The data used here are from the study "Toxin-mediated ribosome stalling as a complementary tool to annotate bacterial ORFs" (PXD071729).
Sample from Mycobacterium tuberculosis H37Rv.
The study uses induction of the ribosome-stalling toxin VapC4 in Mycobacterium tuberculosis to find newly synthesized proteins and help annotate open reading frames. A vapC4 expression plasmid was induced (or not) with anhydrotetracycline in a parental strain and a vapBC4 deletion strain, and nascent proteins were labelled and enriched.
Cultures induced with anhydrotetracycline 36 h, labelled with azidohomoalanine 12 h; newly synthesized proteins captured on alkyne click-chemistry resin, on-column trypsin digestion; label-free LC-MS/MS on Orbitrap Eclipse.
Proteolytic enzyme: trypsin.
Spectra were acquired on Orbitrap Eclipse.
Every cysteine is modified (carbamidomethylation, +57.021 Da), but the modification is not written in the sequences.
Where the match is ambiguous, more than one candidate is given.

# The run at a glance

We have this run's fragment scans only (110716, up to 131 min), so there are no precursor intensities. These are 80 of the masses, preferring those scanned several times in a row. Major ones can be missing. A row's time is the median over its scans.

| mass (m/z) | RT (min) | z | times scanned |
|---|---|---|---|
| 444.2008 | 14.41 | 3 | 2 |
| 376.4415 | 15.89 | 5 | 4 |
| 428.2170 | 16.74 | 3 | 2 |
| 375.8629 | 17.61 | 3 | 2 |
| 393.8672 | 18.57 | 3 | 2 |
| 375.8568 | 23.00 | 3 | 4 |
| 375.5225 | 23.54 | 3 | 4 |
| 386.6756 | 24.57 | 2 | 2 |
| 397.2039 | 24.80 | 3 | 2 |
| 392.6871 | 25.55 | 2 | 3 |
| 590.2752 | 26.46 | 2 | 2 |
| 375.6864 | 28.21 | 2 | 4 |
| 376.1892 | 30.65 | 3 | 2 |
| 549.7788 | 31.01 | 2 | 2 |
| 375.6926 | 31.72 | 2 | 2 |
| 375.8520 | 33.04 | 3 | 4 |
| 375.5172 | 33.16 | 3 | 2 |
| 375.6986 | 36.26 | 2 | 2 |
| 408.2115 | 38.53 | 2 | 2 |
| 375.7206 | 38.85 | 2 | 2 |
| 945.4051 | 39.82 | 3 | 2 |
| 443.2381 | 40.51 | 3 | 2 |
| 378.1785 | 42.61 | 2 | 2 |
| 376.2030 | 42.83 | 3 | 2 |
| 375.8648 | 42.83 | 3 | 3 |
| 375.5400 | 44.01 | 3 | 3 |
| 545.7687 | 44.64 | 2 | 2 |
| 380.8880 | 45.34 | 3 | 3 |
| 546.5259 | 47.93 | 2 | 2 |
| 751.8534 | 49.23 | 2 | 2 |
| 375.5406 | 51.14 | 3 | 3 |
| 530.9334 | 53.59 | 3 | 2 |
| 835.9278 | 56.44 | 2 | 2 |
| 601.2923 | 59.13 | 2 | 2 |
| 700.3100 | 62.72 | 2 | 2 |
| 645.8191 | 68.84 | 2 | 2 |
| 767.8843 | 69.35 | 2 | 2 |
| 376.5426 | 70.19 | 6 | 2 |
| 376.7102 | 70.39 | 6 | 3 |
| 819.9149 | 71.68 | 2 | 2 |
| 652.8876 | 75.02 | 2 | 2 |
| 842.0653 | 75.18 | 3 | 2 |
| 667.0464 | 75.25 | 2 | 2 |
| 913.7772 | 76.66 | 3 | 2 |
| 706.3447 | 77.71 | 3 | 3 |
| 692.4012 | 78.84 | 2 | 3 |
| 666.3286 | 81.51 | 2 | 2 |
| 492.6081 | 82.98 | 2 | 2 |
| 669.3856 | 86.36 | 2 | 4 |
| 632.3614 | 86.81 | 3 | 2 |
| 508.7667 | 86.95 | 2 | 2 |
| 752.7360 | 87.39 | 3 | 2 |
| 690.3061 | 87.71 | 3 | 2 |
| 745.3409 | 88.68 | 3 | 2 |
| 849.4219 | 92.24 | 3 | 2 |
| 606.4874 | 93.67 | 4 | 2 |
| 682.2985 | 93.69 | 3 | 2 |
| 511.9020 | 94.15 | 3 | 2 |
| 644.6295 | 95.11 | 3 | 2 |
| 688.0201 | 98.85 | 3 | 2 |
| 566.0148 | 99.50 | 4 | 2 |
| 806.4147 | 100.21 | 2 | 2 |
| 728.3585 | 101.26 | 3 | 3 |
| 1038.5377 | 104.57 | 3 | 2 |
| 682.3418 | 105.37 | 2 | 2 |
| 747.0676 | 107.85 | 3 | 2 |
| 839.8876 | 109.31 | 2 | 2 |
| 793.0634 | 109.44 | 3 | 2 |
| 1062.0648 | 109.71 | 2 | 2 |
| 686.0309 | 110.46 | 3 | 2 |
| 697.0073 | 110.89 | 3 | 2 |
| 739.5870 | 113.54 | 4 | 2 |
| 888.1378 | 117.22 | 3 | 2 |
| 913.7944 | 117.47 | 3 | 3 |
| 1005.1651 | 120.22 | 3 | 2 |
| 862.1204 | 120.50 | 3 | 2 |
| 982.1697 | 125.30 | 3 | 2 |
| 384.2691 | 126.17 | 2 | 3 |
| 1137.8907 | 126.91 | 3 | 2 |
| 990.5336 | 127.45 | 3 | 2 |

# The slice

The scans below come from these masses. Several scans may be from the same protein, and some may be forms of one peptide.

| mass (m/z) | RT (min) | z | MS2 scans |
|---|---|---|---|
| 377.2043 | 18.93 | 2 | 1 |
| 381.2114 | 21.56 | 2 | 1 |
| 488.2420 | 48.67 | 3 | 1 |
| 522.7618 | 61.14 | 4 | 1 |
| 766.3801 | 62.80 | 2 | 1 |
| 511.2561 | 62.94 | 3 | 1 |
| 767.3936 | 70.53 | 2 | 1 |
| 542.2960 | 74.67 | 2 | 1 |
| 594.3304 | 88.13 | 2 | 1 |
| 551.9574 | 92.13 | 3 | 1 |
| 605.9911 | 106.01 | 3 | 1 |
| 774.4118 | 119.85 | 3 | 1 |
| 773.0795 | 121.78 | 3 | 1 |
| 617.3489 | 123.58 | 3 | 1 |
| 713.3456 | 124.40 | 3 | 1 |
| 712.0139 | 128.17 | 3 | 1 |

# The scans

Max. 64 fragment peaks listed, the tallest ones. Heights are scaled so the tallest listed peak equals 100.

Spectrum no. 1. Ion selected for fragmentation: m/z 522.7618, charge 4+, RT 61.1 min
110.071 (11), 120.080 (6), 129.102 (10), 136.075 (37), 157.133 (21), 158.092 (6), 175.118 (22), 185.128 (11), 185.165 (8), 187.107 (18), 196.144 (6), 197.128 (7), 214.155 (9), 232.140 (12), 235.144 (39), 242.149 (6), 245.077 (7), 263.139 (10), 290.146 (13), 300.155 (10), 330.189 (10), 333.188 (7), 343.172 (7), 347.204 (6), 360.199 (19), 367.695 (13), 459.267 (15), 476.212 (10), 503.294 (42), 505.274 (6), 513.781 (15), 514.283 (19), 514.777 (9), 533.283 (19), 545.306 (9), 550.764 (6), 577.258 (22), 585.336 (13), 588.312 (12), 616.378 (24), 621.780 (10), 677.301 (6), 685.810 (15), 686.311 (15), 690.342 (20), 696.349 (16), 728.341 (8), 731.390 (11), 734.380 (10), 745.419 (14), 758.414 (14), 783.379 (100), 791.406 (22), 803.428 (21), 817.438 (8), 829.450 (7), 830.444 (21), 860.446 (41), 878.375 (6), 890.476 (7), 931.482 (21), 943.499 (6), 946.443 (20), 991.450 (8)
Leading candidate: QGQTDHLDLHNAGLEVQGR
Certainty: 0.90
Protein: Probable soluble pyridine nucleotide transhydrogenase (sthA, P9WHH5)
What each peak is: y1 = 175.118, y2 = 232.140, y3 = 360.199, y4 = 459.267, y5 = 588.312, y7 = 758.414, y8 = 829.450, y9 = 943.499, y3-NH3 = 343.172, b9-NH3 = 991.450, b11-NH3 2+ = 621.780, b13-NH3 2+ = 685.810, a2 = 158.092, imm(H) = 110.071, b13-NH3 2+ iso1 = 686.311
Further peaks fit a co-eluting peptide: VYSYWATR (2+), giving b2 = 263.139, y3 = 347.204, y4 = 533.283, y5 = 696.349, y6 = 783.379, y7 = 946.443

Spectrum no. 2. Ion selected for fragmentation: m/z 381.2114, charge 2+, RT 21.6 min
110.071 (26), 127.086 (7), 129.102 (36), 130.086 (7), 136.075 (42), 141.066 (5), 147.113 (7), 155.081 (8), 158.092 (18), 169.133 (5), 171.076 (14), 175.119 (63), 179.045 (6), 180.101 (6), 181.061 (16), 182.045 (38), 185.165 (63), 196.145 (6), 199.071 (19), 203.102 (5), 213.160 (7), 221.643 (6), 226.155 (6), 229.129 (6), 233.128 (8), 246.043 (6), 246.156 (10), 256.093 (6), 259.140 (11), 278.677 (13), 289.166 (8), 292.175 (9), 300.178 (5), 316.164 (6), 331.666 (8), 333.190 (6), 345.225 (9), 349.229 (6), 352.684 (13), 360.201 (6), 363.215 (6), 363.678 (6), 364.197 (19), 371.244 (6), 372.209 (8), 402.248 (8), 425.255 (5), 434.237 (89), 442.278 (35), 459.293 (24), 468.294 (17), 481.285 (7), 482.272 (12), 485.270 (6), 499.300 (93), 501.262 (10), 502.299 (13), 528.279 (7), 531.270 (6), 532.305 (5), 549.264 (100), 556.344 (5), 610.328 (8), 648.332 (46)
Leading candidate: IVDTGTR
Certainty: 0.98
Protein: Valine--tRNA ligase (valS, P9WFS9)
What each peak is: y1 = 175.119, y3 = 333.190, y4 = 434.237, y5 = 549.264, y6 = 648.332, b2 = 213.160, y1-NH3 = 158.092, y2-NH3 = 259.140, y3-NH3 = 316.164, a2 = 185.165, precursor-H2O 2+ = 372.209

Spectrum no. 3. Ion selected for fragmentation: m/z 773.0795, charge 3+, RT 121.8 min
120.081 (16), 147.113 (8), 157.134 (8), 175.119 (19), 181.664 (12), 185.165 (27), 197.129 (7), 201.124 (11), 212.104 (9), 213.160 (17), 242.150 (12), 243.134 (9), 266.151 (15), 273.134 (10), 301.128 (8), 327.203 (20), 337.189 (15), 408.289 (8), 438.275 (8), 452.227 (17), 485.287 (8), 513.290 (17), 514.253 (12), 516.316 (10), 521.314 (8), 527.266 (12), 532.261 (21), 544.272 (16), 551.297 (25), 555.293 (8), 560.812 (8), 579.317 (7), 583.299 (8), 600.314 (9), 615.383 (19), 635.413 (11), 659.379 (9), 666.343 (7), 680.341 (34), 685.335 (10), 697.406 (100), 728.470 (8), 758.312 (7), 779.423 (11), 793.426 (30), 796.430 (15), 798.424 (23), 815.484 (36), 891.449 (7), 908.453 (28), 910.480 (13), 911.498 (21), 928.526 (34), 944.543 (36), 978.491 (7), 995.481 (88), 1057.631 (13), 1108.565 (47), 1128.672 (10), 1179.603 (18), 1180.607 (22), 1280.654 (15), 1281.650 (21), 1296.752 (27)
Leading candidate: LVNWSPVLQTAISDLEVNYR
Certainty: 0.99
Protein: Valine--tRNA ligase (valS, P9WFS9)
What each peak is: y1 = 175.119, y3 = 452.227, y4 = 551.297, y5 = 680.341, y6 = 793.426, y7 = 908.453, y8 = 995.481, y9 = 1108.565, y10 = 1179.603, y11 = 1280.654, b2 = 213.160, b3 = 327.203, b4 = 513.290, b5 = 600.314, b7 = 796.430, b5-NH3 = 583.299, b7-NH3 = 779.423, a2 = 185.165, a4 = 485.287, internal PVLQ = 438.275, y10 iso1 = 1180.607, y11 iso1 = 1281.650

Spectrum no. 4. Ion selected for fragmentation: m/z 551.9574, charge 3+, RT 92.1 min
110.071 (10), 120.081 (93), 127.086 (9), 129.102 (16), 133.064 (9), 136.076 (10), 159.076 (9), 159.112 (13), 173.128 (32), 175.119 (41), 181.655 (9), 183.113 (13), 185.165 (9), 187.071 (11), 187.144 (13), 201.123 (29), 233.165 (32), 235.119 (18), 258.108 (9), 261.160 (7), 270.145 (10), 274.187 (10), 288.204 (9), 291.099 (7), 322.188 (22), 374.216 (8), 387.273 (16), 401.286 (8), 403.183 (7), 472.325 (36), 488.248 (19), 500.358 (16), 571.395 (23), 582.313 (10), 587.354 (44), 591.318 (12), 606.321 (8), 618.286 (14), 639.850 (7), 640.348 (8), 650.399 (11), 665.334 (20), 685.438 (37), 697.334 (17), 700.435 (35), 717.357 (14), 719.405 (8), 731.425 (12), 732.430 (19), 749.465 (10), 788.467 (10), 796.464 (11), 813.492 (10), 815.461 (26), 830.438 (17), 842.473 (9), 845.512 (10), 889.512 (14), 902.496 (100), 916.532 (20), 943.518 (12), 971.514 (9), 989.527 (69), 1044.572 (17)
Leading candidate: FIDPHTILVEDQAR
Certainty: 0.99
Protein: Probable soluble pyridine nucleotide transhydrogenase (sthA, P9WHH5)
What each peak is: y1 = 175.119, y3 = 374.216, y5 = 618.286, y6 = 717.357, y7 = 830.438, y8 = 943.518, y9 = 1044.572, y10 2+ = 591.318, y11 2+ = 639.850, b2 = 261.160, y10-H2O 2+ = 582.313, a2 = 233.165, imm(H) = 110.071, imm(F) = 120.081, y11 2+ iso1 = 640.348
Further peaks fit a co-eluting peptide: LSSDLDALLR (2+), giving b2 = 201.123, y2 = 288.204, y3 = 401.286, b4 = 403.183, y4 = 472.325, y5 = 587.354, y6 = 700.435, y7 = 815.461, y8 = 902.496, y9 = 989.527

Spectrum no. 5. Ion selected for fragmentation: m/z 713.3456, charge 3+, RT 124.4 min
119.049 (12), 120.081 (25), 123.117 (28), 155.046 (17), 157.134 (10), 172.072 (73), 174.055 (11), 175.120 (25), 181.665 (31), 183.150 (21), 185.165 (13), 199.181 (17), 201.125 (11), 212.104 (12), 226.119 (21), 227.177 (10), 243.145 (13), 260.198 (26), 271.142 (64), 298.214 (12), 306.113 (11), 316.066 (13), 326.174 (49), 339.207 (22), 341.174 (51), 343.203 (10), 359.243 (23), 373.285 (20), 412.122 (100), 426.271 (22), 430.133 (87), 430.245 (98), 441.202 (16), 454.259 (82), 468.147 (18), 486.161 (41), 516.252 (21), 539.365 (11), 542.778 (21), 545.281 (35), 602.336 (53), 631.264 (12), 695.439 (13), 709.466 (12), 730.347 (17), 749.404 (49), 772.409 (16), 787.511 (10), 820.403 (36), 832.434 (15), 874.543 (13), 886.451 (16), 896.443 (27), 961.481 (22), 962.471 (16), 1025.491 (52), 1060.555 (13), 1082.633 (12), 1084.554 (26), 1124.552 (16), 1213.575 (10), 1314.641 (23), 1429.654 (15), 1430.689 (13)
Leading candidate: GNVIDPLDW[+3.9949]VEM[+15.9949]FGADALR
Certainty: 0.90
Protein: Valine--tRNA ligase (valS, P9WFS9)
What each peak is: y1 = 175.120, y3 = 359.243, y6 = 602.336, y7 = 749.404, y8 = 896.443, y9 = 1025.491, y10 = 1124.552, y11 = 1314.641, y12 = 1429.654, y14 2+ = 820.403, b2 = 172.072, b3 = 271.142, y9-CH4SO = 961.481, y10-CH4SO = 1060.555, b2-NH3 = 155.046, a3 = 243.145, internal IDP = 326.174, internal DPLD = 441.202, internal PLDW[+3.9949] = 516.252, imm(F) = 120.081

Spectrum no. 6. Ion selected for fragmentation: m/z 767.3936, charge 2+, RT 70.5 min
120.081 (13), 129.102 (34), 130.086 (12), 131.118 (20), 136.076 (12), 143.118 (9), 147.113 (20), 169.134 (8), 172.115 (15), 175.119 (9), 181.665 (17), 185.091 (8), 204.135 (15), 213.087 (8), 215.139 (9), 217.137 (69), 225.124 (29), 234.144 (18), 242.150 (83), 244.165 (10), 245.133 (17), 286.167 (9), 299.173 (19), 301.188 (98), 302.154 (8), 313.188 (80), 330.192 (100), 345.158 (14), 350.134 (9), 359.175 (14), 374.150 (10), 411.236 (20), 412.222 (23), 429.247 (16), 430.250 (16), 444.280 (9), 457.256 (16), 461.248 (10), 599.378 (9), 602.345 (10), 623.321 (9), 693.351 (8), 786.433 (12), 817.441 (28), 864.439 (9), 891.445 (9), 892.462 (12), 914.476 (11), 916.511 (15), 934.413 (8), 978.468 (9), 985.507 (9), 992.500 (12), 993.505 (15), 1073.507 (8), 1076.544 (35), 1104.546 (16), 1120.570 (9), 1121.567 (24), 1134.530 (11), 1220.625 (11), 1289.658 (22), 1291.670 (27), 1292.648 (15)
Leading candidate: MLGGVCVNTGTIPSK
Certainty: 0.99
Protein: Probable soluble pyridine nucleotide transhydrogenase (sthA, P9WHH5)
What each peak is: y1 = 147.113, y2 = 234.144, y4 = 444.280, y6 = 602.345, y8 = 817.441, y9 = 916.511, y10 = 1076.544, y13 = 1289.658, b2 = 245.133, b3 = 302.154, b4 = 359.175, y1-H2O = 129.102, y1-NH3 = 130.086, y3-H2O = 313.188, y14-NH3 2+ = 693.351, a2 = 217.137, internal CVN = 374.150
Further peaks fit a co-eluting peptide: IQAVQTSDFIQPGK (2+), giving y2 = 204.135, b2 = 242.150, y3 = 301.188, y4 = 429.247, y9 = 992.500, y10 = 1120.570

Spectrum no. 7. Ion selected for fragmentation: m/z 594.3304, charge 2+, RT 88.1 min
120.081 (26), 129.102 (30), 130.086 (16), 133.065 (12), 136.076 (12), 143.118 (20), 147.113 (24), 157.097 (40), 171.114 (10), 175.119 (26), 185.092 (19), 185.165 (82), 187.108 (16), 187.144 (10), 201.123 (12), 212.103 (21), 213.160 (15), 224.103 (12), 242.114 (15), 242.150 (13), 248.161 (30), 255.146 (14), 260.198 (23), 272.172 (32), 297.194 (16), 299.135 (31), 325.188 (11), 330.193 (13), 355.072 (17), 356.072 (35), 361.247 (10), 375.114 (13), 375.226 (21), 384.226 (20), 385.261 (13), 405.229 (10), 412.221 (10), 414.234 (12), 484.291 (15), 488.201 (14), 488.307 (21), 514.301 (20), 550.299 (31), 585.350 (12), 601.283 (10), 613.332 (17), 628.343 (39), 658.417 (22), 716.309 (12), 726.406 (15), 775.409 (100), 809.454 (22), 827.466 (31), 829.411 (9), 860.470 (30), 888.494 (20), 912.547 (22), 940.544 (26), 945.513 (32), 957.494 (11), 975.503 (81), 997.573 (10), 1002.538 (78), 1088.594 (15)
Leading candidate: VLDSDGILDLK
Certainty: 0.99
Protein: Probable soluble pyridine nucleotide transhydrogenase (sthA, P9WHH5)
What each peak is: y1 = 147.113, y2 = 260.198, y3 = 375.226, y4 = 488.307, y6 = 658.417, y8 = 860.470, y9 = 975.503, y10 = 1088.594, b2 = 213.160, y1-H2O = 129.102, y1-NH3 = 130.086, y9-H2O = 957.494, a2 = 185.165, internal DSDG = 375.114
Further peaks fit a co-eluting peptide: SPGGIFNELPR (2+), giving y1 = 175.119, b2 = 185.092, b3 = 242.114, y2 = 272.172, b4 = 299.135, b5 = 412.221, y4 = 514.301, y5 = 628.343, y6 = 775.409, y7 = 888.494, y8 = 945.513, y9 = 1002.538

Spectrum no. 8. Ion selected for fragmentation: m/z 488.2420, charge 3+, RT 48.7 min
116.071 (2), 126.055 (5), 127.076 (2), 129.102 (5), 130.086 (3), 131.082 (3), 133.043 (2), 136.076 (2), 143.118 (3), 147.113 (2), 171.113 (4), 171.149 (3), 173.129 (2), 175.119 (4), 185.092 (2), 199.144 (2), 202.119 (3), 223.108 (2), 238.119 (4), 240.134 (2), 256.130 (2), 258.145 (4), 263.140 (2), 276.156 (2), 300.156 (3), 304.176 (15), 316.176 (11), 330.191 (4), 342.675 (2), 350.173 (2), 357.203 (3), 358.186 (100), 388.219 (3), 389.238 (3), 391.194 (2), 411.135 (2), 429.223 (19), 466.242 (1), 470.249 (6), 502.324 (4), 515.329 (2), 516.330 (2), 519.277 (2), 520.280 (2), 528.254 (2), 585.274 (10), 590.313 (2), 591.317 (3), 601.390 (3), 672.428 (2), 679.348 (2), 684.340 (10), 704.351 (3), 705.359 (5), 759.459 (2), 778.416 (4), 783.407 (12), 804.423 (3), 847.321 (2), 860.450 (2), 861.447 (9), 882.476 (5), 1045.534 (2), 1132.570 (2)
Leading candidate: LGCSYVVVGHSER
Certainty: 0.99
Protein: Triosephosphate isomerase (tpiA, P9WG43)
What each peak is: y1 = 175.119, y3 = 391.194, y4 = 528.254, y5 = 585.274, y6 = 684.340, y6 2+ = 342.675, y7 = 783.407, y8 = 882.476, y9 = 1045.534, y10 = 1132.570, b2 = 171.113, a2 = 143.118, imm(C(cam)) = 133.043, imm(Y) = 136.076
Further peaks fit a co-eluting peptide: EKQDTTSAVLLEK (3+), giving y1 = 147.113, b2 = 258.145, y2 = 276.156, y3 = 389.238, y4 = 502.324, y5 = 601.390, y6 = 672.428, y7 = 759.459

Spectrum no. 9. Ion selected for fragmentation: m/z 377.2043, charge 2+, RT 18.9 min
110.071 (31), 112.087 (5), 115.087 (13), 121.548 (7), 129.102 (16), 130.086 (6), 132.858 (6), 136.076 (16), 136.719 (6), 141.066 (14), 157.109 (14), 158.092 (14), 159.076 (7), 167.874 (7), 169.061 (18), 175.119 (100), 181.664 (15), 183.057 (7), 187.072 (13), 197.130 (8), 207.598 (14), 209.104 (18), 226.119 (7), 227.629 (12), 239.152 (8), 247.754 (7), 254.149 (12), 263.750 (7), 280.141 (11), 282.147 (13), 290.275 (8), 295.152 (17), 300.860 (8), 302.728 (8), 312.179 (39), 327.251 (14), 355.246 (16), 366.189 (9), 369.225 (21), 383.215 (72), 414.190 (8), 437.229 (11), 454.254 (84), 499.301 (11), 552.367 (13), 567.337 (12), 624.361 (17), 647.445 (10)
Leading candidate: EGLAAHR
Certainty: 0.99
Protein: Probable enoyl-CoA hydratase EchA15 (Enoyl hydrase) (Unsaturated acyl-CoA hydratase) (Crotonase) (echA15, I6YA03)
What each peak is: y1 = 175.119, y2 = 312.179, y3 = 383.215, y4 = 454.254, y4 2+ = 227.629, y5 = 567.337, y6 = 624.361, b2 = 187.072, y1-H2O = 157.109, y1-NH3 = 158.092, y2-NH3 = 295.152, y3-NH3 = 366.189, y4-NH3 = 437.229, b2-H2O = 169.061, b3-H2O = 282.147, a2 = 159.076, internal AH = 209.104, internal AAH = 280.141, imm(H) = 110.071, imm(R-NH3) = 112.087

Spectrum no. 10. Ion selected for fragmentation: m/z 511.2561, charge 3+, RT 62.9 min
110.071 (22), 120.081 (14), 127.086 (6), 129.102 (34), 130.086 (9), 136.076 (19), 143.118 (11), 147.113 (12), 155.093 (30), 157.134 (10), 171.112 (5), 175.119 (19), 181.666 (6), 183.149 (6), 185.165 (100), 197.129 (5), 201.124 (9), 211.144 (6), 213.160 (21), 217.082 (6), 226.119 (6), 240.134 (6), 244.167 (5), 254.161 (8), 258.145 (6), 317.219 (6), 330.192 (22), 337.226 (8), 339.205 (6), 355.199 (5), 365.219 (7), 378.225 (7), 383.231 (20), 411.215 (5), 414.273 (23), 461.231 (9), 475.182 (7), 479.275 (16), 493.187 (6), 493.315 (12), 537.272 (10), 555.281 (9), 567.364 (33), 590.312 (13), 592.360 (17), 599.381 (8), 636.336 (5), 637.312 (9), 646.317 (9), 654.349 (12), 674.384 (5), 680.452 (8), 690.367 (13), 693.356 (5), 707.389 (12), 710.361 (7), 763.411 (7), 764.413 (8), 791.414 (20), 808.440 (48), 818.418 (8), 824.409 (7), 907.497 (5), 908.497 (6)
Leading candidate: VASAADAQEVCAAIR
Certainty: 0.90
Protein: Triosephosphate isomerase (tpiA, P9WG43)
What each peak is: y1 = 175.119, y5 = 590.312, y7 = 818.418, b2 = 171.112, b3 = 258.145, b3-H2O = 240.134, a2 = 143.118

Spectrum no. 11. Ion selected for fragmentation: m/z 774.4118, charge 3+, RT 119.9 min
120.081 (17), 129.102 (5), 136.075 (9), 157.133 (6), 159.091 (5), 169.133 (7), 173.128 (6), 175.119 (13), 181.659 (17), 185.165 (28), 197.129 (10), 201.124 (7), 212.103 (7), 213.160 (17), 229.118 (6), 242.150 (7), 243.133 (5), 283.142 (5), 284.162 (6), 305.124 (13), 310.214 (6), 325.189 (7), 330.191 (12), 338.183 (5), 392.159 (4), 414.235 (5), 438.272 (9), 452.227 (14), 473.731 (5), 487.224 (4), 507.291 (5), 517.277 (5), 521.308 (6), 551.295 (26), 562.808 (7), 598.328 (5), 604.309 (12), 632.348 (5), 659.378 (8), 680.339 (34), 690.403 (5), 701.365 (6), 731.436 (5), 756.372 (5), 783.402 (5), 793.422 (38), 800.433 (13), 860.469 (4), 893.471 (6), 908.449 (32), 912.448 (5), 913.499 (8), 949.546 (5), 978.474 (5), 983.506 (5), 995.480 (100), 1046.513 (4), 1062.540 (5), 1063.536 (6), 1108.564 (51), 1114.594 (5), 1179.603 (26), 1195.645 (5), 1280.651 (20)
Against scan 3, the neutral mass is about 4.00 Da heavier. The peaks in common include scan 3's y4, y5, y6, y7, y8, y9, y10 and y11. Moved by the same mass: that scan's b4 to 517.277, b5 to 604.309, b7 to 800.433.
Leading candidate: LVNW[+3.9949]SPVLQTAISDLEVNYR
Certainty: 0.85
Protein: Valine--tRNA ligase (valS, P9WFS9)
What each peak is: y1 = 175.119, y2 = 338.183, y3 = 452.227, y4 = 551.295, y5 = 680.339, y6 = 793.422, y7 = 908.449, y8 = 995.480, y9 = 1108.564, y10 = 1179.603, y11 = 1280.651, b2 = 213.160, b4 = 517.277, b5 = 604.309, b6 = 701.365, b7 = 800.433, b7-NH3 = 783.402, b11-H2O = 1195.645, a2 = 185.165, internal PV-CO = 169.133, internal IS-CO = 173.128, internal PV = 197.129, internal IS = 201.124, internal DL = 229.118, internal LQ = 242.150, internal LE = 243.133, internal SPV = 284.162, internal NW[+3.9949] = 305.124, internal PVL = 310.214, internal NW[+3.9949]S = 392.159, internal LQTA = 414.235, internal PVLQ = 438.272, imm(Y) = 136.075, imm(W) = 159.091

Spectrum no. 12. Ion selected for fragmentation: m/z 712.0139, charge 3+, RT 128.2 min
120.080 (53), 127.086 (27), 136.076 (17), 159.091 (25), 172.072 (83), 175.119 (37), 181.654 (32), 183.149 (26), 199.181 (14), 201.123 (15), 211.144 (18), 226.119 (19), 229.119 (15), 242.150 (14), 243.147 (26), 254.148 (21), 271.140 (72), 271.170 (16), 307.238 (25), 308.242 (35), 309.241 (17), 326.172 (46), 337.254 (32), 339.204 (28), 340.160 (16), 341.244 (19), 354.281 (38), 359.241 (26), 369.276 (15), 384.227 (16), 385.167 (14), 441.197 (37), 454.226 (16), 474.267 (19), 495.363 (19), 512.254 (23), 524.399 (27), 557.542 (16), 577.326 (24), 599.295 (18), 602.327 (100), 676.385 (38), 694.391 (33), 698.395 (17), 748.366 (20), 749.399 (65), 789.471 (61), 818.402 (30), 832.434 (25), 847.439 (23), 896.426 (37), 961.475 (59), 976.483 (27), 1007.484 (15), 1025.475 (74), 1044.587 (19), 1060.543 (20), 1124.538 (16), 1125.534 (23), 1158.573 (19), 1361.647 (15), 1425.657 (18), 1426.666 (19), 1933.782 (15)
Compared with scan 5, this peptide measures about 4.00 Da lighter. Shared peaks include that scan's b3, y1, y3, y6, y7, y8, y9 and y10. Shifted by that mass, divided by the ion's charge: scan 5's y12 to 1425.657, y14 2+ to 818.402.
Leading candidate: GNVIDPLDWVEM[+15.9949]FGADALR
Certainty: 0.99
Protein: Valine--tRNA ligase (valS, P9WFS9)
What each peak is: y1 = 175.119, y3 = 359.241, y4 = 474.267, y6 = 602.327, y7 = 749.399, y8 = 896.426, y9 = 1025.475, y10 = 1124.538, y12 = 1425.657, y14 2+ = 818.402, b2 = 172.072, b3 = 271.140, b4 = 384.227, y8-CH4SO = 832.434, y9-CH4SO = 961.475, y10-CH4SO = 1060.543, y12-CH4SO = 1361.647, a3 = 243.147, internal IDP = 326.172, internal DPLD = 441.197, internal PLDW = 512.254, imm(F) = 120.080, imm(W) = 159.091, y12 iso1 = 1426.666

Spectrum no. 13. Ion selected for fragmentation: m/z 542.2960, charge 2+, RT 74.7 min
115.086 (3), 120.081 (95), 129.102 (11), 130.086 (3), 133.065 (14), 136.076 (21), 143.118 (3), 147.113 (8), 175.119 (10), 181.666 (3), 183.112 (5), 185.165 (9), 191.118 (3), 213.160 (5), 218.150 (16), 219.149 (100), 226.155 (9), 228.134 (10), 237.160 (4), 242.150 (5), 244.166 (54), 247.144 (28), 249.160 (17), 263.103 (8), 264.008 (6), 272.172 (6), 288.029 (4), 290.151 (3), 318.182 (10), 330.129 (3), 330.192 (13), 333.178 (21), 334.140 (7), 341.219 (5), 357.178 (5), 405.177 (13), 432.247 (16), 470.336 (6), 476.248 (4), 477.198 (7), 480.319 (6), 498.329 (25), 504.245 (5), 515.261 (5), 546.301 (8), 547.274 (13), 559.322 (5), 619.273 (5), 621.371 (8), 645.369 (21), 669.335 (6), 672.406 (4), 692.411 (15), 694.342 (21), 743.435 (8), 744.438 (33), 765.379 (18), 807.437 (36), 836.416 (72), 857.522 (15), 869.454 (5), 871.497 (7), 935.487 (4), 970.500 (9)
Leading candidate: LYDAGLIYR
Certainty: 0.90
Protein: Valine--tRNA ligase (valS, P9WFS9)
What each peak is: y1 = 175.119, y5 = 621.371, y6 = 692.411, y7 = 807.437, y8 = 970.500, a2 = 249.160, imm(Y) = 136.076
Further peaks fit a co-eluting peptide: FVAAFDVDAK (2+), giving y1 = 147.113, y2 = 218.150, b2 = 247.144, b3 = 318.182, y3 = 333.178, y4 = 432.247, y5 = 547.274, y6 = 694.342, y7 = 765.379, y8 = 836.416, y9 = 935.487

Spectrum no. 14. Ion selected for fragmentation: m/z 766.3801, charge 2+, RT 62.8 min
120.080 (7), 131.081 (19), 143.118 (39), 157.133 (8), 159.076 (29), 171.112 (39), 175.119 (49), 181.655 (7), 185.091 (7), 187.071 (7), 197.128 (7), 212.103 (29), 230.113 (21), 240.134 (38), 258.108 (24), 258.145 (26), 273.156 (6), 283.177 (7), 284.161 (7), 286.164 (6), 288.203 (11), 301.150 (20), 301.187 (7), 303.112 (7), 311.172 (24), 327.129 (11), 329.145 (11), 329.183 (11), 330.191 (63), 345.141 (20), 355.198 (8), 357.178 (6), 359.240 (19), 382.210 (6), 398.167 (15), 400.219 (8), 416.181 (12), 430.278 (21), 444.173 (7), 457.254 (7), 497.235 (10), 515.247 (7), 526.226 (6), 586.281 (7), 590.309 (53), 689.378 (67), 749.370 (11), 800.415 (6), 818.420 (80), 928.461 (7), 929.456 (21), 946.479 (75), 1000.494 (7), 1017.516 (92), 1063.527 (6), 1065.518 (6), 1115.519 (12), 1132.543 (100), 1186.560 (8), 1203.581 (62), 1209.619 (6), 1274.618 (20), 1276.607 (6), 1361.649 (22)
Same neutral mass as scan 10, at another charge and at about the same time. The peaks in common include scan 10's b2, b3, y1, y5 and y7.
Leading candidate: VASAADAQEVCAAIR
Certainty: 0.99
Protein: Triosephosphate isomerase (tpiA, P9WG43)
What each peak is: y1 = 175.119, y2 = 288.203, y3 = 359.240, y4 = 430.278, y5 = 590.309, y6 = 689.378, y7 = 818.420, y8 = 946.479, y9 = 1017.516, y10 = 1132.543, y11 = 1203.581, y12 = 1274.618, y13 = 1361.649, b2 = 171.112, b3 = 258.145, b4 = 329.183, b5 = 400.219, b6 = 515.247, b7 = 586.281, y7-H2O = 800.415, y8-H2O = 928.461, y8-NH3 = 929.456, y9-NH3 = 1000.494, y10-NH3 = 1115.519, y11-NH3 = 1186.560, b3-H2O = 240.134, b4-H2O = 311.172, b5-H2O = 382.210, b6-H2O = 497.235, a2 = 143.118, a4 = 301.187, internal AS-CO = 131.081, internal AS = 159.076, internal AD = 187.071, internal ASA-H2O = 212.103, internal ASA = 230.113, internal QE = 258.108, internal ASAA = 301.150, internal CAA = 303.112, internal AQE = 329.145, internal SAAD = 345.141, internal QEV = 357.178, internal DAQE = 444.173

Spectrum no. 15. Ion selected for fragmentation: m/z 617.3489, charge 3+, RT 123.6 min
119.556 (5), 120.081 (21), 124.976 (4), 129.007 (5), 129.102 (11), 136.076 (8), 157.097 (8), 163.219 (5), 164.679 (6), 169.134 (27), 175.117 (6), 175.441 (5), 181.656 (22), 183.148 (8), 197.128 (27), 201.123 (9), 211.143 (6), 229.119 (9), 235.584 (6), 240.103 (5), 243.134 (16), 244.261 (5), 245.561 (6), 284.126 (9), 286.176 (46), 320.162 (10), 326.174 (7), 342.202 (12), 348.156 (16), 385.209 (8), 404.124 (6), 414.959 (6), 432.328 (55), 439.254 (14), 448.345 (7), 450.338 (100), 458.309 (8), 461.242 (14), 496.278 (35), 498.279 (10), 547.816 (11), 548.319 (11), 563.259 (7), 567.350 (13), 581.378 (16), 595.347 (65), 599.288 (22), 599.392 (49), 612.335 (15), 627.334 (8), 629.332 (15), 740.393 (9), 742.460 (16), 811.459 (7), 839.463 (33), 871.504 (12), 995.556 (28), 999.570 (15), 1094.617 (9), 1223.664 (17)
Leading candidate: VPDALVPFVGVEVLEPVA
Certainty: 0.90
Protein: Serine--tRNA ligase (serS, P9WFT7)
What each peak is: y3 = 286.176, b2 = 197.128, b5 = 496.278, b6 = 595.347, b8 = 839.463, b10 = 995.556, b11 = 1094.617, b12 = 1223.664, a2 = 169.134, a6 = 567.350, internal PDA = 284.126, internal EPV = 326.174, internal EVL = 342.202, internal VGVE = 385.209, internal VLEP = 439.254, internal PFVGVE = 629.332, imm(F) = 120.081

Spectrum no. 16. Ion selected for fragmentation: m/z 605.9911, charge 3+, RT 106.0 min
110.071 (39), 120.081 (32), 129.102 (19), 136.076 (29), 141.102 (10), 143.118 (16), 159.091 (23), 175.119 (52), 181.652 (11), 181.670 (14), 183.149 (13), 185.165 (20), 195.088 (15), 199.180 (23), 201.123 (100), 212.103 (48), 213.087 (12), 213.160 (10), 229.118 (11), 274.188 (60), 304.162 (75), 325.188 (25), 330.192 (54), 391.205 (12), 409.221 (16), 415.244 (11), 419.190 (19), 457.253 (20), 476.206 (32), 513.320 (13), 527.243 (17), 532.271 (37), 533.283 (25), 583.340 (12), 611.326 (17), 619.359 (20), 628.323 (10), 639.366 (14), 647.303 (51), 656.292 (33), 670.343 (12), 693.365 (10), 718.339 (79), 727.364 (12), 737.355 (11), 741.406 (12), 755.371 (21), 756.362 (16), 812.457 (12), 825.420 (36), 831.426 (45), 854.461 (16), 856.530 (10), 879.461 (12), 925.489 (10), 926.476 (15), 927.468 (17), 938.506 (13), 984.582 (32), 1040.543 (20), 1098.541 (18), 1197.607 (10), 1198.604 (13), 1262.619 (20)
Leading candidate: HGLTPIVCIGEHLDVR
Certainty: 0.99
Protein: Triosephosphate isomerase (tpiA, P9WG43)
What each peak is: y1 = 175.119, y2 = 274.188, y5 = 639.366, y7 = 825.420, y8 = 938.506, y9 = 1098.541, y10 = 1197.607, b2 = 195.088, b4 = 409.221, b6 = 619.359, y15-NH3 2+ = 831.426, b4-H2O = 391.205, imm(H) = 110.071, y10 iso1 = 1198.604
Further peaks fit a co-eluting peptide: DIPNISDEVLADLDER (3+), giving b2 = 229.118, y2 = 304.162, y3 = 419.190, y4 = 532.271, y5 = 647.303, y6 = 718.339

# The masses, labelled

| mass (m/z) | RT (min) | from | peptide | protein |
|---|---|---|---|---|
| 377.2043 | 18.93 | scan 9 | EGLAAHR | echA15 |
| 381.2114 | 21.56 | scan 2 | IVDTGTR | valS |
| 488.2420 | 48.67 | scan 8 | LGCSYVVVGHSER | tpiA |
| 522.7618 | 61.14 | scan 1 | QGQTDHLDLHNAGLEVQGR | sthA |
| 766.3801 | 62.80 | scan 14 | VASAADAQEVCAAIR | tpiA |
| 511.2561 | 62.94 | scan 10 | VASAADAQEVCAAIR | tpiA |
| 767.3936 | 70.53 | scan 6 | MLGGVCVNTGTIPSK | sthA |
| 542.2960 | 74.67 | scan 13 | LYDAGLIYR | valS |
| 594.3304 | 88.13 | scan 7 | VLDSDGILDLK | sthA |
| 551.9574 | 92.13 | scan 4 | FIDPHTILVEDQAR | sthA |
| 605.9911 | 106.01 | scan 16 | HGLTPIVCIGEHLDVR | tpiA |
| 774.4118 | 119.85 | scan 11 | LVNW[+3.9949]SPVLQTAISDLEVNYR | valS |
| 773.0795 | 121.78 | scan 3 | LVNWSPVLQTAISDLEVNYR | valS |
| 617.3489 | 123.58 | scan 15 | VPDALVPFVGVEVLEPVA | serS |
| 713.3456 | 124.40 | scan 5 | GNVIDPLDW[+3.9949]VEM[+15.9949]FGADALR | valS |
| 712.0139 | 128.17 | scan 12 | GNVIDPLDWVEM[+15.9949]FGADALR | valS |

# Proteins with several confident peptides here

- Scans 1, 4, 6 and 7: 4 peptides of Probable soluble pyridine nucleotide transhydrogenase (sthA, P9WHH5). These scans cover residues 37-51, 117-130, 162-172 and 271-289 of its 468 residues.
- Scans 2, 3, 5, 11, 12 and 13: 4 peptides of Valine--tRNA ligase (valS, P9WFS9). These scans cover residues 170-178, 182-201, 312-318 and 546-564 of its 886 residues.
- Scans 8, 10, 14 and 16: 3 peptides of Triosephosphate isomerase (tpiA, P9WG43). These scans cover residues 91-103, 124-139 and 182-196 of its 261 residues.